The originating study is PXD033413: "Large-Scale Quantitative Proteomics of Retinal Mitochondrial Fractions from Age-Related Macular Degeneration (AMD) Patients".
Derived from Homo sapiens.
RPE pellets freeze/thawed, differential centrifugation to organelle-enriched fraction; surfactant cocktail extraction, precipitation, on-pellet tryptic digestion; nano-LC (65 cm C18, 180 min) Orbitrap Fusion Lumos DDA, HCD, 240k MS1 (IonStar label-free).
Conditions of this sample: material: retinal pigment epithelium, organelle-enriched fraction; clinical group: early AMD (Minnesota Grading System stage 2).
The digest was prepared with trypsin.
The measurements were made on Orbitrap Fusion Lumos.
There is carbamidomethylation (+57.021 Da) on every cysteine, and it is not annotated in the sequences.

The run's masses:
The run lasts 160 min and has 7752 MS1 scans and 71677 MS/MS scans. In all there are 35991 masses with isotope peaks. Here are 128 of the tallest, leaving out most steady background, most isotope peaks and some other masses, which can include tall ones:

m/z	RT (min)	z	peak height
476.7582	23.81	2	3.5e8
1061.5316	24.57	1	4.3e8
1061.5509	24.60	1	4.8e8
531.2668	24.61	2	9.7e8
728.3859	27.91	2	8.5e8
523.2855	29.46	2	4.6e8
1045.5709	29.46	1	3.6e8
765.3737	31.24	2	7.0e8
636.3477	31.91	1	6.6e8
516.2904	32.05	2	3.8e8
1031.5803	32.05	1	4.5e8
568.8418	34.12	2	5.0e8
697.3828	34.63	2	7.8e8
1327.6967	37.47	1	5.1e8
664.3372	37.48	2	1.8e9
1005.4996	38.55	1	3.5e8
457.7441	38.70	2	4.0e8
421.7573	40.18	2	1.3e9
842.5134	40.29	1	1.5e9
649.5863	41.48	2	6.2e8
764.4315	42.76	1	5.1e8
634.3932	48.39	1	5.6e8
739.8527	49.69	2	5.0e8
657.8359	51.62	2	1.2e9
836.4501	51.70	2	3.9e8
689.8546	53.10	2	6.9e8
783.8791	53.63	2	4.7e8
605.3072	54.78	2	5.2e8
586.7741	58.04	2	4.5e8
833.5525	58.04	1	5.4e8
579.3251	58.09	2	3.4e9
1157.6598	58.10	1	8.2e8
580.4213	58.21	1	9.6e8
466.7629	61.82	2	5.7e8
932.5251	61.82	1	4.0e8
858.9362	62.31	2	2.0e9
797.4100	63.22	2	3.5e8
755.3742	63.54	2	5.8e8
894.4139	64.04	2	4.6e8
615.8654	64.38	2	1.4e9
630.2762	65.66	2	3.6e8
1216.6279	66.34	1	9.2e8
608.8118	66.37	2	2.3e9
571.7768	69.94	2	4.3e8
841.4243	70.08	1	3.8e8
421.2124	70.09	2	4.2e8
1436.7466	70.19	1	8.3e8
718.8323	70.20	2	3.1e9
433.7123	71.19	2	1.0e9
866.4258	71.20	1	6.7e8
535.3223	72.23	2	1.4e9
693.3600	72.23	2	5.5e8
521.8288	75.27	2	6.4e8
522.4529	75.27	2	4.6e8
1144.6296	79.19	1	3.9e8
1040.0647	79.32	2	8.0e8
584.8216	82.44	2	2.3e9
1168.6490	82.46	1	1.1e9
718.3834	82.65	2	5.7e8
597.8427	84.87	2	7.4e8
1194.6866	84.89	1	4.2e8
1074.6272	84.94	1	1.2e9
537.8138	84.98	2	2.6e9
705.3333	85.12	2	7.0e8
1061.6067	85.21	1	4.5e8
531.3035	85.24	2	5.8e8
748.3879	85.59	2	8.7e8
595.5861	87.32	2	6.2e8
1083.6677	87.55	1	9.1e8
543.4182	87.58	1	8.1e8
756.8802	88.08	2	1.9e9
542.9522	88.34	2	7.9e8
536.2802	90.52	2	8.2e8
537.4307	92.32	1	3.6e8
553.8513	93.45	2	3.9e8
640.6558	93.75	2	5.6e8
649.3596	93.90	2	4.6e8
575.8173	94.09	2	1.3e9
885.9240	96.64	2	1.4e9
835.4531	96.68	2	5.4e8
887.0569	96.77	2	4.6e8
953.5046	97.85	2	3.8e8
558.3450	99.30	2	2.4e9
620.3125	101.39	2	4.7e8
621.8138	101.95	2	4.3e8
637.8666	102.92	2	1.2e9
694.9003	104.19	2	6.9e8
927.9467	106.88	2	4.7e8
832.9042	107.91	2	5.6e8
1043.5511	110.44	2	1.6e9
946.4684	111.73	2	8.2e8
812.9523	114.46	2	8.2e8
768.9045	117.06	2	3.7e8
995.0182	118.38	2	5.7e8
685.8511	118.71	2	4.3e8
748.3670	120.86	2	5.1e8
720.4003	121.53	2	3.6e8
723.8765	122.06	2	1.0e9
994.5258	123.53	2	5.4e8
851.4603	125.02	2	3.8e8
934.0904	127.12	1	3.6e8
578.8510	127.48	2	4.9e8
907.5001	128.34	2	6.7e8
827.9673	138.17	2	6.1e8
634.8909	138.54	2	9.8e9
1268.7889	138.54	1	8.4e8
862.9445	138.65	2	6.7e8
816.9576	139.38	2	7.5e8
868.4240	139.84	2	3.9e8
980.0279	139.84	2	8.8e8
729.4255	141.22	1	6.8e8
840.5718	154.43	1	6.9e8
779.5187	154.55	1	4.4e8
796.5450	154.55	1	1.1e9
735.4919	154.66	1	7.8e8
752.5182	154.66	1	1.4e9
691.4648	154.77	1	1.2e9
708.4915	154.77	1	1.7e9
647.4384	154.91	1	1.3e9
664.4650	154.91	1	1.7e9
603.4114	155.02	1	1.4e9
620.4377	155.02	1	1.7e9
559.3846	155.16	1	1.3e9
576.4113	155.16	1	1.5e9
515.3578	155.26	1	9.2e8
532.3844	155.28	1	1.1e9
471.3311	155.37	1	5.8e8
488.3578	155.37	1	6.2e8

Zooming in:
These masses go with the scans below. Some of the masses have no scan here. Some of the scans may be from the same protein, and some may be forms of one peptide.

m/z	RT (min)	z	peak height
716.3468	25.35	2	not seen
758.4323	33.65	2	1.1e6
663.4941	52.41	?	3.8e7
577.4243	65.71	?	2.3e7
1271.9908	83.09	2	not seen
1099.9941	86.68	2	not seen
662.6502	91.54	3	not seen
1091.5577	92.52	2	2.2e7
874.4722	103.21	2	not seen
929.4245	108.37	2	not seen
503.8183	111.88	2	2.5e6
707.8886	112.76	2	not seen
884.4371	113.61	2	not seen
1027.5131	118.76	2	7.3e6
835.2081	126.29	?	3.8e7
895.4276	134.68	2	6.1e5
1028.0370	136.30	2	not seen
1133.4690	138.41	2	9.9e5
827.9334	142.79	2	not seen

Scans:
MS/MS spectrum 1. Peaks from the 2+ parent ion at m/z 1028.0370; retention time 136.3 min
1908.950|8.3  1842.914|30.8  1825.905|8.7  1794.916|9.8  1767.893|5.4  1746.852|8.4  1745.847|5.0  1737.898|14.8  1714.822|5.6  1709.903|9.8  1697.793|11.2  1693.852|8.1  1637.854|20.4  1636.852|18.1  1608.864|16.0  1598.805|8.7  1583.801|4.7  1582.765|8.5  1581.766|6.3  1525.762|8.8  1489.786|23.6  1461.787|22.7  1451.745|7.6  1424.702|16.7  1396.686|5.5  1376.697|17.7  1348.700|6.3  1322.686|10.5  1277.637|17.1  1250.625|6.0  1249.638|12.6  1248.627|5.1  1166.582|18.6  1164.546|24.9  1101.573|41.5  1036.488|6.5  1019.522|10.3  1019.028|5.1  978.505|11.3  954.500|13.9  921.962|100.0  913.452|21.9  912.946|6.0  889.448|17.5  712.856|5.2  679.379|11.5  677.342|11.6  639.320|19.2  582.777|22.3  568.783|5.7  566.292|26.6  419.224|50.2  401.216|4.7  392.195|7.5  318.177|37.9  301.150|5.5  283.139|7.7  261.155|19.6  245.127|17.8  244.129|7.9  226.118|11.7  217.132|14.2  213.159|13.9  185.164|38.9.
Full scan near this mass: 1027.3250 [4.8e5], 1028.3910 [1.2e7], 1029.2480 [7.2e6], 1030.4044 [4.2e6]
Interpreted peaks: 185.164: a2+, 213.159: b2+, 217.132: internal PF-CO, 244.129: y2-NH3+, 245.127: internal PF, 261.155: y2+, 301.150: y3-NH3+, 318.177: y3+, 392.195: internal PFF, 401.216: y4-H2O+, 419.224: y4+, 566.292: y5+, 677.342: internal PFFER, 679.379: y6+, 889.448: b15-NH3++, 912.946: y15-H2O++, 913.452: y15-NH3++, 921.962: y15++, 954.500: y8+, 978.505: y16++, 1019.028: prec-H2O++, 1019.522: prec-NH3++, 1101.573: b9+, 1166.582: y10+, 1248.627: b10+, 1322.686: y11+, 1348.700: a11+, 1376.697: b11+, 1461.787: a12+, 1489.786: b12+, 1581.766: y13-NH3+, 1582.765: y13-NH3+ isotope, 1598.805: y13+, 1608.864: a13+, 1636.852: b13+, 1637.854: b13+ isotope, 1709.903: a14+, 1737.898: b14+, 1745.847: y14+, 1746.852: y14+ isotope, 1794.916: b15+, 1825.905: y15-NH3+, 1842.914: y15+, 1908.950: b16+
Putative peptide: VLPFFERPDFQLFTGNK
Conf.: confident, 99%
Source protein: ERO1-like protein alpha (ERO1A, Q96HE7)

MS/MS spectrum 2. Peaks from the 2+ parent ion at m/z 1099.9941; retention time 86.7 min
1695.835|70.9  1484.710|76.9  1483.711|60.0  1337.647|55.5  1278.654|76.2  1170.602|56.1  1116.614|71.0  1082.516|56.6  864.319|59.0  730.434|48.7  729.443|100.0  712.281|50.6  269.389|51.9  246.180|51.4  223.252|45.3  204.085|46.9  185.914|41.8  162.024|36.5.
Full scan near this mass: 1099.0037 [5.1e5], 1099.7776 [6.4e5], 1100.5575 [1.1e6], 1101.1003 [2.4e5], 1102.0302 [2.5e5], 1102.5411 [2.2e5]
Interpreted peaks: 246.180: y2+, 729.443: y6+, 864.319: b8+, 1278.654: y11+
Putative peptide: SGMNDPDFGYSQGNPCILVK
Conf.: tentative, 60%
Source protein: Sodium/potassium-transporting ATPase subunit beta-3 (ATP1B3, P54709), if the peptide is right

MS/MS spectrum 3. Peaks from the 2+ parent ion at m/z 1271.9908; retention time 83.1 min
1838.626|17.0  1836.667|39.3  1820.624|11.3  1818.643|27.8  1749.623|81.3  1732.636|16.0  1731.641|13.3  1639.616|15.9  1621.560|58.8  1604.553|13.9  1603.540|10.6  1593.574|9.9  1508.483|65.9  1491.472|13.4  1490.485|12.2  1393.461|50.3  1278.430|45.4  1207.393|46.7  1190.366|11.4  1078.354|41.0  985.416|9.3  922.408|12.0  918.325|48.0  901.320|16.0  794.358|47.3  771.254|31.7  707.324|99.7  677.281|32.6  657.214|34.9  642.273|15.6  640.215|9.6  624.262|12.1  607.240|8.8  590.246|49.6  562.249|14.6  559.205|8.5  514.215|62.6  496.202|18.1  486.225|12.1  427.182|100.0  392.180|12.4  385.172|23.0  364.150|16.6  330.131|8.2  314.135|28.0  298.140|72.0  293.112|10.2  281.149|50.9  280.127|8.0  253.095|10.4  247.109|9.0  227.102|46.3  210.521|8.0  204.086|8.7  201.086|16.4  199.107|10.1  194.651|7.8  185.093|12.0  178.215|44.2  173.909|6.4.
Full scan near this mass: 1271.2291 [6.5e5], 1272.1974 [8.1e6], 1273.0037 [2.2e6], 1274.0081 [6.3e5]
Interpreted peaks: 185.093: internal SP, 199.107: internal PE-CO, 201.086: internal EA, 227.102: internal PE, 253.095: b2+, 280.127: internal PEA-H2O, 281.149: y2+, 293.112: internal EY, 298.140: internal PEA, 314.135: internal SPE, 330.131: internal EAE, 364.150: internal AEY, 385.172: internal SPEA, 392.180: y3-H2O+, 427.182: internal PEAE, 590.246: internal PEAEY, 657.214: b6+, 707.324: y6+, 771.254: b7+, 794.358: y7+, 918.325: b8+, 922.408: y8+, 1078.354: b9+, 1190.366: b10-NH3+, 1207.393: b10+, 1278.430: b11+, 1393.461: b12+, 1490.485: b13-H2O+, 1491.472: b13-NH3+, 1508.483: b13+, 1593.574: a14+, 1603.540: b14-H2O+, 1604.553: b14-NH3+, 1621.560: b14+, 1749.623: b15+, 1818.643: b16-H2O+, 1836.667: b16+
Putative peptide: HDDSSDNFCEADDIQSPEAEYV
Conf.: confident, 99%
Source protein: ERO1-like protein alpha (ERO1A, Q96HE7)

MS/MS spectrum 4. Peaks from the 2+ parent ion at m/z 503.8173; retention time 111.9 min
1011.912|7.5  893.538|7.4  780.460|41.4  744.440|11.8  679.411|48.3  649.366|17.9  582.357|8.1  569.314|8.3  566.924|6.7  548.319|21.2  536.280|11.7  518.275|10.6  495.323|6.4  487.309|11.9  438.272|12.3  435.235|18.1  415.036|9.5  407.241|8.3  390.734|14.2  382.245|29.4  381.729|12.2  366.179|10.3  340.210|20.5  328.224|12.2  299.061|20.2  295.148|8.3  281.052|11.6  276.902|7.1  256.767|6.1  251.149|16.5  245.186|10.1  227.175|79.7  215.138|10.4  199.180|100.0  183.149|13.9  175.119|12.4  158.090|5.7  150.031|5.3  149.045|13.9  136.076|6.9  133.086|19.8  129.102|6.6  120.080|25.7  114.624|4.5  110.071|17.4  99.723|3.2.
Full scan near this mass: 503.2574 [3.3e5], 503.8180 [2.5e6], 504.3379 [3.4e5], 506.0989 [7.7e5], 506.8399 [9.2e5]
Interpreted peaks: 110.071: imm(H), 199.180: a2+, 215.138: internal LT, 227.175: b2+, 245.186: y2+, 251.149: internal IH, 328.224: b3+, 340.210: y6++, 381.729: b7++, 382.245: y3+, 390.734: y7++, 435.235: internal PSIH, 438.272: b8++, 495.323: y4+, 548.319: internal PSIHL, 582.357: y5+, 679.411: y6+, 744.440: b7-H2O+, 780.460: y7+, 893.538: y8+
Putative peptide: LLTPSIHLI
Conf.: confident, 99%
Source protein: Serine/threonine-protein kinase mTOR (MTOR, P42345)

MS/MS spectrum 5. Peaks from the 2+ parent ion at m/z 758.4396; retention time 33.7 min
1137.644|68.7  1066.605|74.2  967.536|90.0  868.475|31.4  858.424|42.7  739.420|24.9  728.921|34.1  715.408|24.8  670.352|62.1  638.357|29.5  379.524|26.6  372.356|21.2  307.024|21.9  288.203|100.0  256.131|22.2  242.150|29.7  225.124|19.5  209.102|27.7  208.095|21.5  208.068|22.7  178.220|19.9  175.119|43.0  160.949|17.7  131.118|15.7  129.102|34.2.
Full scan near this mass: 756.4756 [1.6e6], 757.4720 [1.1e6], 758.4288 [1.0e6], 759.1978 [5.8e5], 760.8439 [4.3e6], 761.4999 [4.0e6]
Interpreted peaks: 175.119: y1+, 739.420: y6+, 868.475: y7+, 967.536: y8+, 1066.605: y9+, 1137.644: y10+
Putative peptide: KLHAVVETLVNHR
Conf.: confident, 99%
Source protein: Sorting nexin-1 (SNX1, Q13596)

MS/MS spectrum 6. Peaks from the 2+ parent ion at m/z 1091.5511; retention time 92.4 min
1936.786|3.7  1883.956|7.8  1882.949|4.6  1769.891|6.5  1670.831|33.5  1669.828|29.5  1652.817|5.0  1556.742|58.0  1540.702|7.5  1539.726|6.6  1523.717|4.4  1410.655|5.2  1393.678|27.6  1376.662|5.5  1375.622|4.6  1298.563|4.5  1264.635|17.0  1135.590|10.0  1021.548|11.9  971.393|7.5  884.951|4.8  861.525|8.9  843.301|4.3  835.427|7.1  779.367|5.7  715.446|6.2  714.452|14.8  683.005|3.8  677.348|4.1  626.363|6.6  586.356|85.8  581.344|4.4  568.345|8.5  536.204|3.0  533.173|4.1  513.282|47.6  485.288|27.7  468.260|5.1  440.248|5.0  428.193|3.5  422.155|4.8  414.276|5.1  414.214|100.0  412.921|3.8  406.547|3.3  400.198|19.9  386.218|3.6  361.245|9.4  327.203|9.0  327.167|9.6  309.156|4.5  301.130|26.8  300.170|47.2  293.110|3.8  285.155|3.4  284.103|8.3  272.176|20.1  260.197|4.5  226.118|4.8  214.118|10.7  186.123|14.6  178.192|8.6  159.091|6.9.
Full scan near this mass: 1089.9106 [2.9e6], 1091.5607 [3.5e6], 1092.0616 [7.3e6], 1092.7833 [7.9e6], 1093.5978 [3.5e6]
Interpreted peaks: 159.091: imm(W), 186.123: internal NV-CO, 214.118: internal NV, 226.118: internal PQ, 260.197: y2+, 272.176: a2+, 300.170: b2+, 301.130: internal WN, 309.156: internal PQT-H2O, 327.167: internal PQT, 327.203: internal NVI, 361.245: y3+, 386.218: a3+, 400.198: internal WNV, 414.214: b3+, 422.155: internal YEE, 440.248: internal PQTI, 485.288: a4+, 513.282: b4+, 568.345: y5-H2O+, 586.356: y5+, 626.363: b5+, 714.452: y6+, 861.525: y7+, 884.951: y14++, 1021.548: y8+, 1135.590: y9+, 1264.635: y10+, 1376.662: y11-NH3+, 1393.678: y11+, 1539.726: y12-NH3+, 1556.742: y12+, 1669.828: y13+, 1670.831: y13+ isotope, 1882.949: y15+, 1883.956: y15+ isotope
Putative peptide: IWNVIYEENCFKPQTIK
Conf.: confident, 99%
Source protein: ERO1-like protein alpha (ERO1A, Q96HE7)

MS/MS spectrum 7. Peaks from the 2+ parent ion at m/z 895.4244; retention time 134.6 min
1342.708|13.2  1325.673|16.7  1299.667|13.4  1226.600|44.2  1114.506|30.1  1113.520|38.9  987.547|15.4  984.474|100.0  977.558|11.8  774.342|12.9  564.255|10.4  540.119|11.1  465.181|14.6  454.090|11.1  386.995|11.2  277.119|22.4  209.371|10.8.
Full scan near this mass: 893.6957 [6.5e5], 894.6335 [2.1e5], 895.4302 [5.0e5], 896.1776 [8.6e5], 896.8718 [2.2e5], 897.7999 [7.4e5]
Interpreted peaks: 277.119: internal FE, 465.181: b4+, 564.255: b5+, 774.342: y6+, 984.474: y8+, 1113.520: y9+, 1226.600: y10+, 1325.673: y11+
Putative peptide: GMFEVLEPLHAMMER
Conf.: fairly confident, 90%
Source protein: Serine/threonine-protein kinase mTOR (MTOR, P42345)

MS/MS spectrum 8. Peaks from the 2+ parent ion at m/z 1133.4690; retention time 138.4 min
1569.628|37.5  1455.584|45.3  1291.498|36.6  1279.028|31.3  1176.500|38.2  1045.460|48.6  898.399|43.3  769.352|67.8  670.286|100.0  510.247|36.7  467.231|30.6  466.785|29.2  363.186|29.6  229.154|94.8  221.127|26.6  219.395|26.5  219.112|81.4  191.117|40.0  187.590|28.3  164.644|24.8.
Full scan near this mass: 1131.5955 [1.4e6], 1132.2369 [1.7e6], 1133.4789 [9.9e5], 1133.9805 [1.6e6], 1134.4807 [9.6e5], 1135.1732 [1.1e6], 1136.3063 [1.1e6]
Interpreted peaks: 191.117: a2+, 219.112: b2+, 363.186: y3+, 467.231: b4+, 510.247: y4+, 670.286: y5+, 769.352: y6+, 898.399: y7+, 1045.460: y8+, 1176.500: y9+, 1569.628: y12+
Putative peptide: FAFTTEDYDMFEVCFESK
Conf.: confident, 99%
Source protein: Transmembrane emp24 domain-containing protein 10 (TMED10, P49755)

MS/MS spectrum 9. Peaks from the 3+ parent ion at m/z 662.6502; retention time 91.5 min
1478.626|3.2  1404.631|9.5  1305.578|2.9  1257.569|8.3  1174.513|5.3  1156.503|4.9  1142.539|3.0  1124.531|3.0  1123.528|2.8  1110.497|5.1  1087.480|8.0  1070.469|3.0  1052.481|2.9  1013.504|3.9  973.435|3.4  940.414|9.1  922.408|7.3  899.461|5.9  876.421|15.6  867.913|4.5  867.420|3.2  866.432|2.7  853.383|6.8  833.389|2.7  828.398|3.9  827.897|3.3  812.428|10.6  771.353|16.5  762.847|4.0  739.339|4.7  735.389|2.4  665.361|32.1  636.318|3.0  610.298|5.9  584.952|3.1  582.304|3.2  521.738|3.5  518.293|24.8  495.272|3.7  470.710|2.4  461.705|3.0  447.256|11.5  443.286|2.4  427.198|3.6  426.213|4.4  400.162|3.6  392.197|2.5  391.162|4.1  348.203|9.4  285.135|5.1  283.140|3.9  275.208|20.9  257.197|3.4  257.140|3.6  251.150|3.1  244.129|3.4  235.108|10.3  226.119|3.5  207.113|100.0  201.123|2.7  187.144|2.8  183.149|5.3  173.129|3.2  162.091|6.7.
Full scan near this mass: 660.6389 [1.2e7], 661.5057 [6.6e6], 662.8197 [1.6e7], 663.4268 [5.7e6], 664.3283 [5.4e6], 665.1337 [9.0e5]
Interpreted peaks: 207.113: a2+, 235.108: b2+, 244.129: internal DK, 251.150: internal LH, 257.140: internal HF-CO, 257.197: y2-H2O+, 275.208: y2+, 285.135: internal HF, 348.203: internal PLH, 391.162: internal FAGD, 400.162: internal HFD, 447.256: y4+, 495.272: internal FPLH, 518.293: y5+, 582.304: b5+, 610.298: internal PLHFD, 665.361: y6+, 739.339: internal PLHFDE, 762.847: y13-NH3++, 771.353: y13++, 812.428: y7+, 827.897: y14++, 828.398: y14++ isotope, 867.420: y15-H2O++, 867.913: y15-NH3++, 876.421: y15++, 899.461: y8+, 973.435: b8+, 1013.504: y9+, 1087.480: b9+, 1124.531: y10-H2O+, 1142.539: y10+, 1156.503: b10-H2O+, 1174.513: b10+, 1257.569: y11+, 1404.631: y12+
Putative peptide: SFPLHFDENSFFAGDKK
Conf.: confident, 99%
Source protein: ERO1-like protein alpha (ERO1A, Q96HE7)

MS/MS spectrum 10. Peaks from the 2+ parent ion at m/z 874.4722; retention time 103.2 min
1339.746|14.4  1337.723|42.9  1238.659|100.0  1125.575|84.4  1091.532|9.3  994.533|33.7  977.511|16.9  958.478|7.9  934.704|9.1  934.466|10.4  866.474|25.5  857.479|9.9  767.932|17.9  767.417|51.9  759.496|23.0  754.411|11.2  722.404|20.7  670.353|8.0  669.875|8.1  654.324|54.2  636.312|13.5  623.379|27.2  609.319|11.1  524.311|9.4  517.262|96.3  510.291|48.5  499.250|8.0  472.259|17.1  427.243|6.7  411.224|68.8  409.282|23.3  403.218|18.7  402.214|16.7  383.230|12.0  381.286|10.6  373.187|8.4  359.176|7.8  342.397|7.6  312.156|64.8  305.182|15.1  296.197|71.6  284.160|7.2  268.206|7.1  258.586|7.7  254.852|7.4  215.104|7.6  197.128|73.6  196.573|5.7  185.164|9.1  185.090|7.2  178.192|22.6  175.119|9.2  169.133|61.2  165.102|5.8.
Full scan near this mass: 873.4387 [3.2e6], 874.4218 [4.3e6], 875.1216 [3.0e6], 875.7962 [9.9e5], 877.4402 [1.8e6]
Interpreted peaks: 169.133: internal PV-CO, 197.128: internal PV, 215.104: b2+, 284.160: a3+, 296.197: internal PVV, 305.182: y3+, 312.156: b3+, 359.176: internal MQV, 383.230: a4+, 409.282: internal PVVI, 411.224: b4+, 472.259: internal VIMQ, 499.250: y5-H2O+, 510.291: b5+, 517.262: y5+, 623.379: b6+, 636.312: y6-H2O+, 654.324: y6+, 754.411: b7+, 866.474: y8+, 977.511: y9-NH3+, 994.533: y9+, 1125.575: y10+, 1238.659: y11+, 1337.723: y12+
Putative peptide: VDPVVIMQVIHPDGTK
Conf.: confident, 99%
Source protein: NAD-capped RNA hydrolase NUDT12 (NUDT12, Q9BQG2)

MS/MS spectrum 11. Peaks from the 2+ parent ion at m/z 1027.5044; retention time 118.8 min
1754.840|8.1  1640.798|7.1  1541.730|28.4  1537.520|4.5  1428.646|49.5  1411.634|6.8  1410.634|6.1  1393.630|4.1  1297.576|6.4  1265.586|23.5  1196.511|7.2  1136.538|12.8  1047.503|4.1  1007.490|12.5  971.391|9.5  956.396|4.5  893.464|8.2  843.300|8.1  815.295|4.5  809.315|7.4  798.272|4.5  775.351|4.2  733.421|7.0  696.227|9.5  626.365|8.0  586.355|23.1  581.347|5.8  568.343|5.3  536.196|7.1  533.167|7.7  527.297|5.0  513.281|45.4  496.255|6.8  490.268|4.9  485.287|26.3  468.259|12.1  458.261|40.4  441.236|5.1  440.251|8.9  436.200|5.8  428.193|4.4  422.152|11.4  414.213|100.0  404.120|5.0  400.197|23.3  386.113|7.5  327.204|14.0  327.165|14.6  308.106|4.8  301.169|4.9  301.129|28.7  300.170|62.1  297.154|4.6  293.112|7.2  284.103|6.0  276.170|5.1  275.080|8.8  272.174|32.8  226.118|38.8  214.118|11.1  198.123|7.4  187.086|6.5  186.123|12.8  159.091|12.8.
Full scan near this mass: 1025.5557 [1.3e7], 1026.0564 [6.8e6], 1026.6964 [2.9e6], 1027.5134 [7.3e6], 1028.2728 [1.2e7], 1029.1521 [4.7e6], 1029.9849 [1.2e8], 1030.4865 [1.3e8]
Relative to scan 6, the neutral mass is about 128.09 Da lighter. The peaks in common include that scan's b2+, b3+, b4+ and b5+. Shifted by that mass: that scan's y5+ to 458.261 (y4+ here), y6+ to 586.355 (y5+ here), y7+ to 733.421 (y6+ here), y9+ to 1007.490 (y8+ here), y10+ to 1136.538 (y9+ here).
Interpreted peaks: 159.091: imm(W), 186.123: internal NV-CO, 198.123: internal PQ-CO, 214.118: internal NV, 226.118: internal PQ, 272.174: a2+, 275.080: internal NC, 276.170: internal FK, 293.112: internal YE, 300.170: b2+, 301.129: internal WN, 308.106: internal CF, 327.165: internal PQT, 327.204: internal NVI, 386.113: internal ENC-H2O, 400.197: internal WNV, 404.120: internal ENC, 414.213: b3+, 422.152: internal NCF, 436.200: internal CFK, 440.251: y4-H2O+, 441.236: y4-NH3+, 458.261: y4+, 485.287: a4+, 490.268: internal NVIY, 496.255: b4-NH3+, 513.281: b4+, 533.167: internal EENC, 536.196: internal YEEN, 568.343: y5-H2O+, 586.355: y5+, 626.365: b5+, 733.421: y6+, 1007.490: y8+, 1136.538: y9+, 1265.586: y10+, 1410.634: y11-H2O+, 1411.634: y11-H2O+ isotope, 1428.646: y11+, 1541.730: y12+, 1640.798: y13+, 1754.840: y14+
Putative peptide: IWNVIYEENCFKPQTI
Conf.: confident, 99%
Source protein: ERO1-like protein alpha (ERO1A, Q96HE7)

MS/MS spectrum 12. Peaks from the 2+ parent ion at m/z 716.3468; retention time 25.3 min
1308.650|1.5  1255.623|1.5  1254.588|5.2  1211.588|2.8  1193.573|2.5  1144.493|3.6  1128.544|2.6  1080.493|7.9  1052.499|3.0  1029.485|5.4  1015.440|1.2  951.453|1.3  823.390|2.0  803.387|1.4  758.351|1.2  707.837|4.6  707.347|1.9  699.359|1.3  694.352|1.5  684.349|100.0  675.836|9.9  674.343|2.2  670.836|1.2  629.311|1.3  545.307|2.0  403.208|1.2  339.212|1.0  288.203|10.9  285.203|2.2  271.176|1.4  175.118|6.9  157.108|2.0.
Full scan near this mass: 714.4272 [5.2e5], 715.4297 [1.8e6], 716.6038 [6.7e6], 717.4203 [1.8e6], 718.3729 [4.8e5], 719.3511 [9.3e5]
Interpreted peaks: 157.108: y1-H2O+, 175.118: y1+, 271.176: y2-NH3+, 288.203: y2+, 545.307: y4+, 707.347: prec-H2O++, 707.837: prec-NH3++, 951.453: y7+, 1015.440: b8+, 1144.493: b9+
Putative peptide: ETLHEYNQELR
Conf.: leaning, 80%
Source protein: Teneurin-1 (TENM1, Q9UKZ4), if the peptide is right

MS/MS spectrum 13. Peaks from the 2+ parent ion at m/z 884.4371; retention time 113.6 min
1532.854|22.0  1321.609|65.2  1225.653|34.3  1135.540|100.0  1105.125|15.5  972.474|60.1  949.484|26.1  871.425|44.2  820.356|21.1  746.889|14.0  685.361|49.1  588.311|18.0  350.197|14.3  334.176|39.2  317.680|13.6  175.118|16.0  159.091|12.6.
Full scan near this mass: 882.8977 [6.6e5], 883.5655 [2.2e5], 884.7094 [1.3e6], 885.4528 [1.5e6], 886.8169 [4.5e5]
Interpreted peaks: 159.091: imm(W), 175.118: y1+, 334.176: b3+, 588.311: y5+, 685.361: y6+, 871.425: y8+, 972.474: y9+, 1135.540: y10+, 1321.609: y11+
Putative peptide: GLYLWYTGEPNDALR
Conf.: confident, 99%
Source protein: Tetratricopeptide repeat protein 21B (TTC21B, Q7Z4L5)

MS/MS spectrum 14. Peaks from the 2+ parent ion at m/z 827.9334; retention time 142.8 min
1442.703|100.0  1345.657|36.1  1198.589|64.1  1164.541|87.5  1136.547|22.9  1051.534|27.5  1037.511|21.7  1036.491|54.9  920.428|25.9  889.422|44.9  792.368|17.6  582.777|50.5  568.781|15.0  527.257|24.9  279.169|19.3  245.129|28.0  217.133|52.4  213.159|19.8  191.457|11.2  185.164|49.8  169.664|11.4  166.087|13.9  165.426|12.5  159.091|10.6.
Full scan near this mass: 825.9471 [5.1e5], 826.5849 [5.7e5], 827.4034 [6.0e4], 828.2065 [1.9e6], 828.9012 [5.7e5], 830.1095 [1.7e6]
Relative to scan 1, this peptide measures about 400.21 Da lighter. The peaks in common include that scan's b2+. Shifted by that mass: that scan's y5+ to 166.087 (y1+ here), y6+ to 279.169 (y2+ here), y13+ to 1198.589 (y9+ here), y14+ to 1345.657 (y10+ here), y15+ to 1442.703 (y11+ here).
Interpreted peaks: 166.087: y1+, 185.164: a2+, 213.159: b2+, 217.133: internal PF-CO, 245.129: internal PF, 279.169: y2+, 1051.534: y8+, 1198.589: y9+, 1345.657: y10+, 1442.703: y11+
Putative peptide: VLPFFERPDFQLF
Conf.: confident, 99%
Source protein: ERO1-like protein alpha (ERO1A, Q96HE7)

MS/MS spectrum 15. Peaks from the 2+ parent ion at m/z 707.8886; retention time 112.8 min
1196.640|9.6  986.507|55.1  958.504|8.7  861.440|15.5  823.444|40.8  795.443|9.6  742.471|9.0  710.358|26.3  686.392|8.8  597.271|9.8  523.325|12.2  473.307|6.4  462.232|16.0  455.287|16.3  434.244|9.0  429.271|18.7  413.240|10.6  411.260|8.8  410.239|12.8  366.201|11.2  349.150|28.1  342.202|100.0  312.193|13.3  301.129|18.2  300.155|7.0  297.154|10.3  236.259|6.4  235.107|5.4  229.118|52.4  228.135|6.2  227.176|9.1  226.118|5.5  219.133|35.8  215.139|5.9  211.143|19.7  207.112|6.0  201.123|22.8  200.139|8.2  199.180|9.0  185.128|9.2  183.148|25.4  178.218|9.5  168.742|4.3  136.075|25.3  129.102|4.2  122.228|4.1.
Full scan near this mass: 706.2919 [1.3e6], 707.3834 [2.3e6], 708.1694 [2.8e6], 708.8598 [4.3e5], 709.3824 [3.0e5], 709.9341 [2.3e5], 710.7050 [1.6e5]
Interpreted peaks: 136.075: imm(Y), 201.123: y2-H2O+, 219.133: y2+, 297.154: internal PQA, 301.129: b2+, 312.193: internal PLT, 410.239: internal PQAL, 411.260: y4-H2O+, 429.271: y4+, 523.325: internal PQALI, 597.271: b5+, 710.358: b6+, 823.444: b7+, 986.507: b8+, 1196.640: b10+
Putative peptide: YHPQALIYPLTV
Conf.: confident, 99%
Source protein: Serine/threonine-protein kinase mTOR (MTOR, P42345)

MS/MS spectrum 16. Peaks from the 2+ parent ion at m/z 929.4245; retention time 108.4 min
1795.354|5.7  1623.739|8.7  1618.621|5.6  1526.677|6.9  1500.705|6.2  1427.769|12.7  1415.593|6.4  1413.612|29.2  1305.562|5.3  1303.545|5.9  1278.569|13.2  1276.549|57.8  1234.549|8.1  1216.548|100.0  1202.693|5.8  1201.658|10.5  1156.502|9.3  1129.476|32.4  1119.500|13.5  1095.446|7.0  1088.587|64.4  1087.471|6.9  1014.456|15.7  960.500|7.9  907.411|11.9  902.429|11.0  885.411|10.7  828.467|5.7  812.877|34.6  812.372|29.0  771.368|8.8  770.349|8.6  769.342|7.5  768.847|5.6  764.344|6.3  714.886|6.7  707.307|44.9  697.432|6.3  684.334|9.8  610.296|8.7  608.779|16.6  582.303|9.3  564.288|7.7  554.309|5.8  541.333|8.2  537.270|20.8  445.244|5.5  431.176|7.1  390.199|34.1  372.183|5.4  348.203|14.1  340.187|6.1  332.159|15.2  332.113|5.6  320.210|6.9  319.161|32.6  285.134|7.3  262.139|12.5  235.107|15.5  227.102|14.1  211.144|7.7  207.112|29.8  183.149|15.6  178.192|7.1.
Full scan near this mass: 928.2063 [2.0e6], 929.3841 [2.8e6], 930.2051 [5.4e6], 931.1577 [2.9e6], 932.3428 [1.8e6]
Against scan 9, the neutral mass is about 128.09 Da lighter. The peaks in common include scan 9's b2+, b5+ and b9+. Moved by the same mass: scan 9's y4+ to 319.161 (y3+ here), y5+ to 390.199 (y4+ here), y6+ to 537.270 (y5+ here), y7+ to 684.334 (y6+ here), y8+ to 771.368 (y7+ here).
Interpreted peaks: 183.149: internal PL-CO, 207.112: a2+, 211.144: internal PL, 235.107: b2+, 262.139: y2+, 285.134: internal HF, 319.161: y3+, 332.159: b3+, 348.203: internal PLH, 372.183: y4-H2O+, 390.199: y4+, 445.244: b4+, 537.270: y5+, 554.309: a5+, 564.288: b5-H2O+, 582.303: b5+, 610.296: internal PLHFD, 684.334: y6+, 707.307: y12++, 770.349: b13++, 771.368: y7+, 812.372: y14++, 812.877: y14++ isotope, 885.411: y8+, 1014.456: y9+, 1087.471: b9+, 1129.476: y10+, 1156.502: b10-H2O+, 1276.549: y11+, 1413.612: y12+, 1526.677: y13+, 1623.739: y14+
Putative peptide: SFPLHFDENSFFAGDK
Conf.: confident, 99%
Source protein: ERO1-like protein alpha (ERO1A, Q96HE7)

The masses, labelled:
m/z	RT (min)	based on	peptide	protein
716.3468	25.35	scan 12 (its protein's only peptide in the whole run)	ETLHEYNQELR (uncertain)	TENM1, if the peptide is right (rests on one peptide)
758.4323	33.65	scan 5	KLHAVVETLVNHR	SNX1
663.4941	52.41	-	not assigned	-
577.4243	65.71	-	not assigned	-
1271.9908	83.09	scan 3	HDDSSDNFCEADDIQSPEAEYV	ERO1A
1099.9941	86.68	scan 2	SGMNDPDFGYSQGNPCILVK (uncertain)	ATP1B3, if the peptide is right
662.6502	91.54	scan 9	SFPLHFDENSFFAGDKK	ERO1A
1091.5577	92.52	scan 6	IWNVIYEENCFKPQTIK	ERO1A
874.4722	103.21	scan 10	VDPVVIMQVIHPDGTK	NUDT12
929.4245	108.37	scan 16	SFPLHFDENSFFAGDK	ERO1A
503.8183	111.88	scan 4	LLTPSIHLI	MTOR
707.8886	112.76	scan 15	YHPQALIYPLTV	MTOR
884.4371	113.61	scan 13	GLYLWYTGEPNDALR	TTC21B
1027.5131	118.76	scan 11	IWNVIYEENCFKPQTI	ERO1A
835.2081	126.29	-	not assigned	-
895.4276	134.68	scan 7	GMFEVLEPLHAMMER	MTOR
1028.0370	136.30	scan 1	VLPFFERPDFQLFTGNK	ERO1A
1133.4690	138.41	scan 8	FAFTTEDYDMFEVCFESK	TMED10
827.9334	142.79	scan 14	VLPFFERPDFQLF	ERO1A

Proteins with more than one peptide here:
- Scans 1, 3, 6, 9, 11, 14 and 16: 7 peptides of ERO1-like protein alpha (ERO1A, Q96HE7). These scans cover residues 158-179, 199-215, 318-334 and 353-369 of its 468 residues.
- Scans 4, 7 and 15: 3 peptides of Serine/threonine-protein kinase mTOR (MTOR, P42345). These scans cover residues 629-637, 1967-1978 and 2046-2060 of its 2549 residues.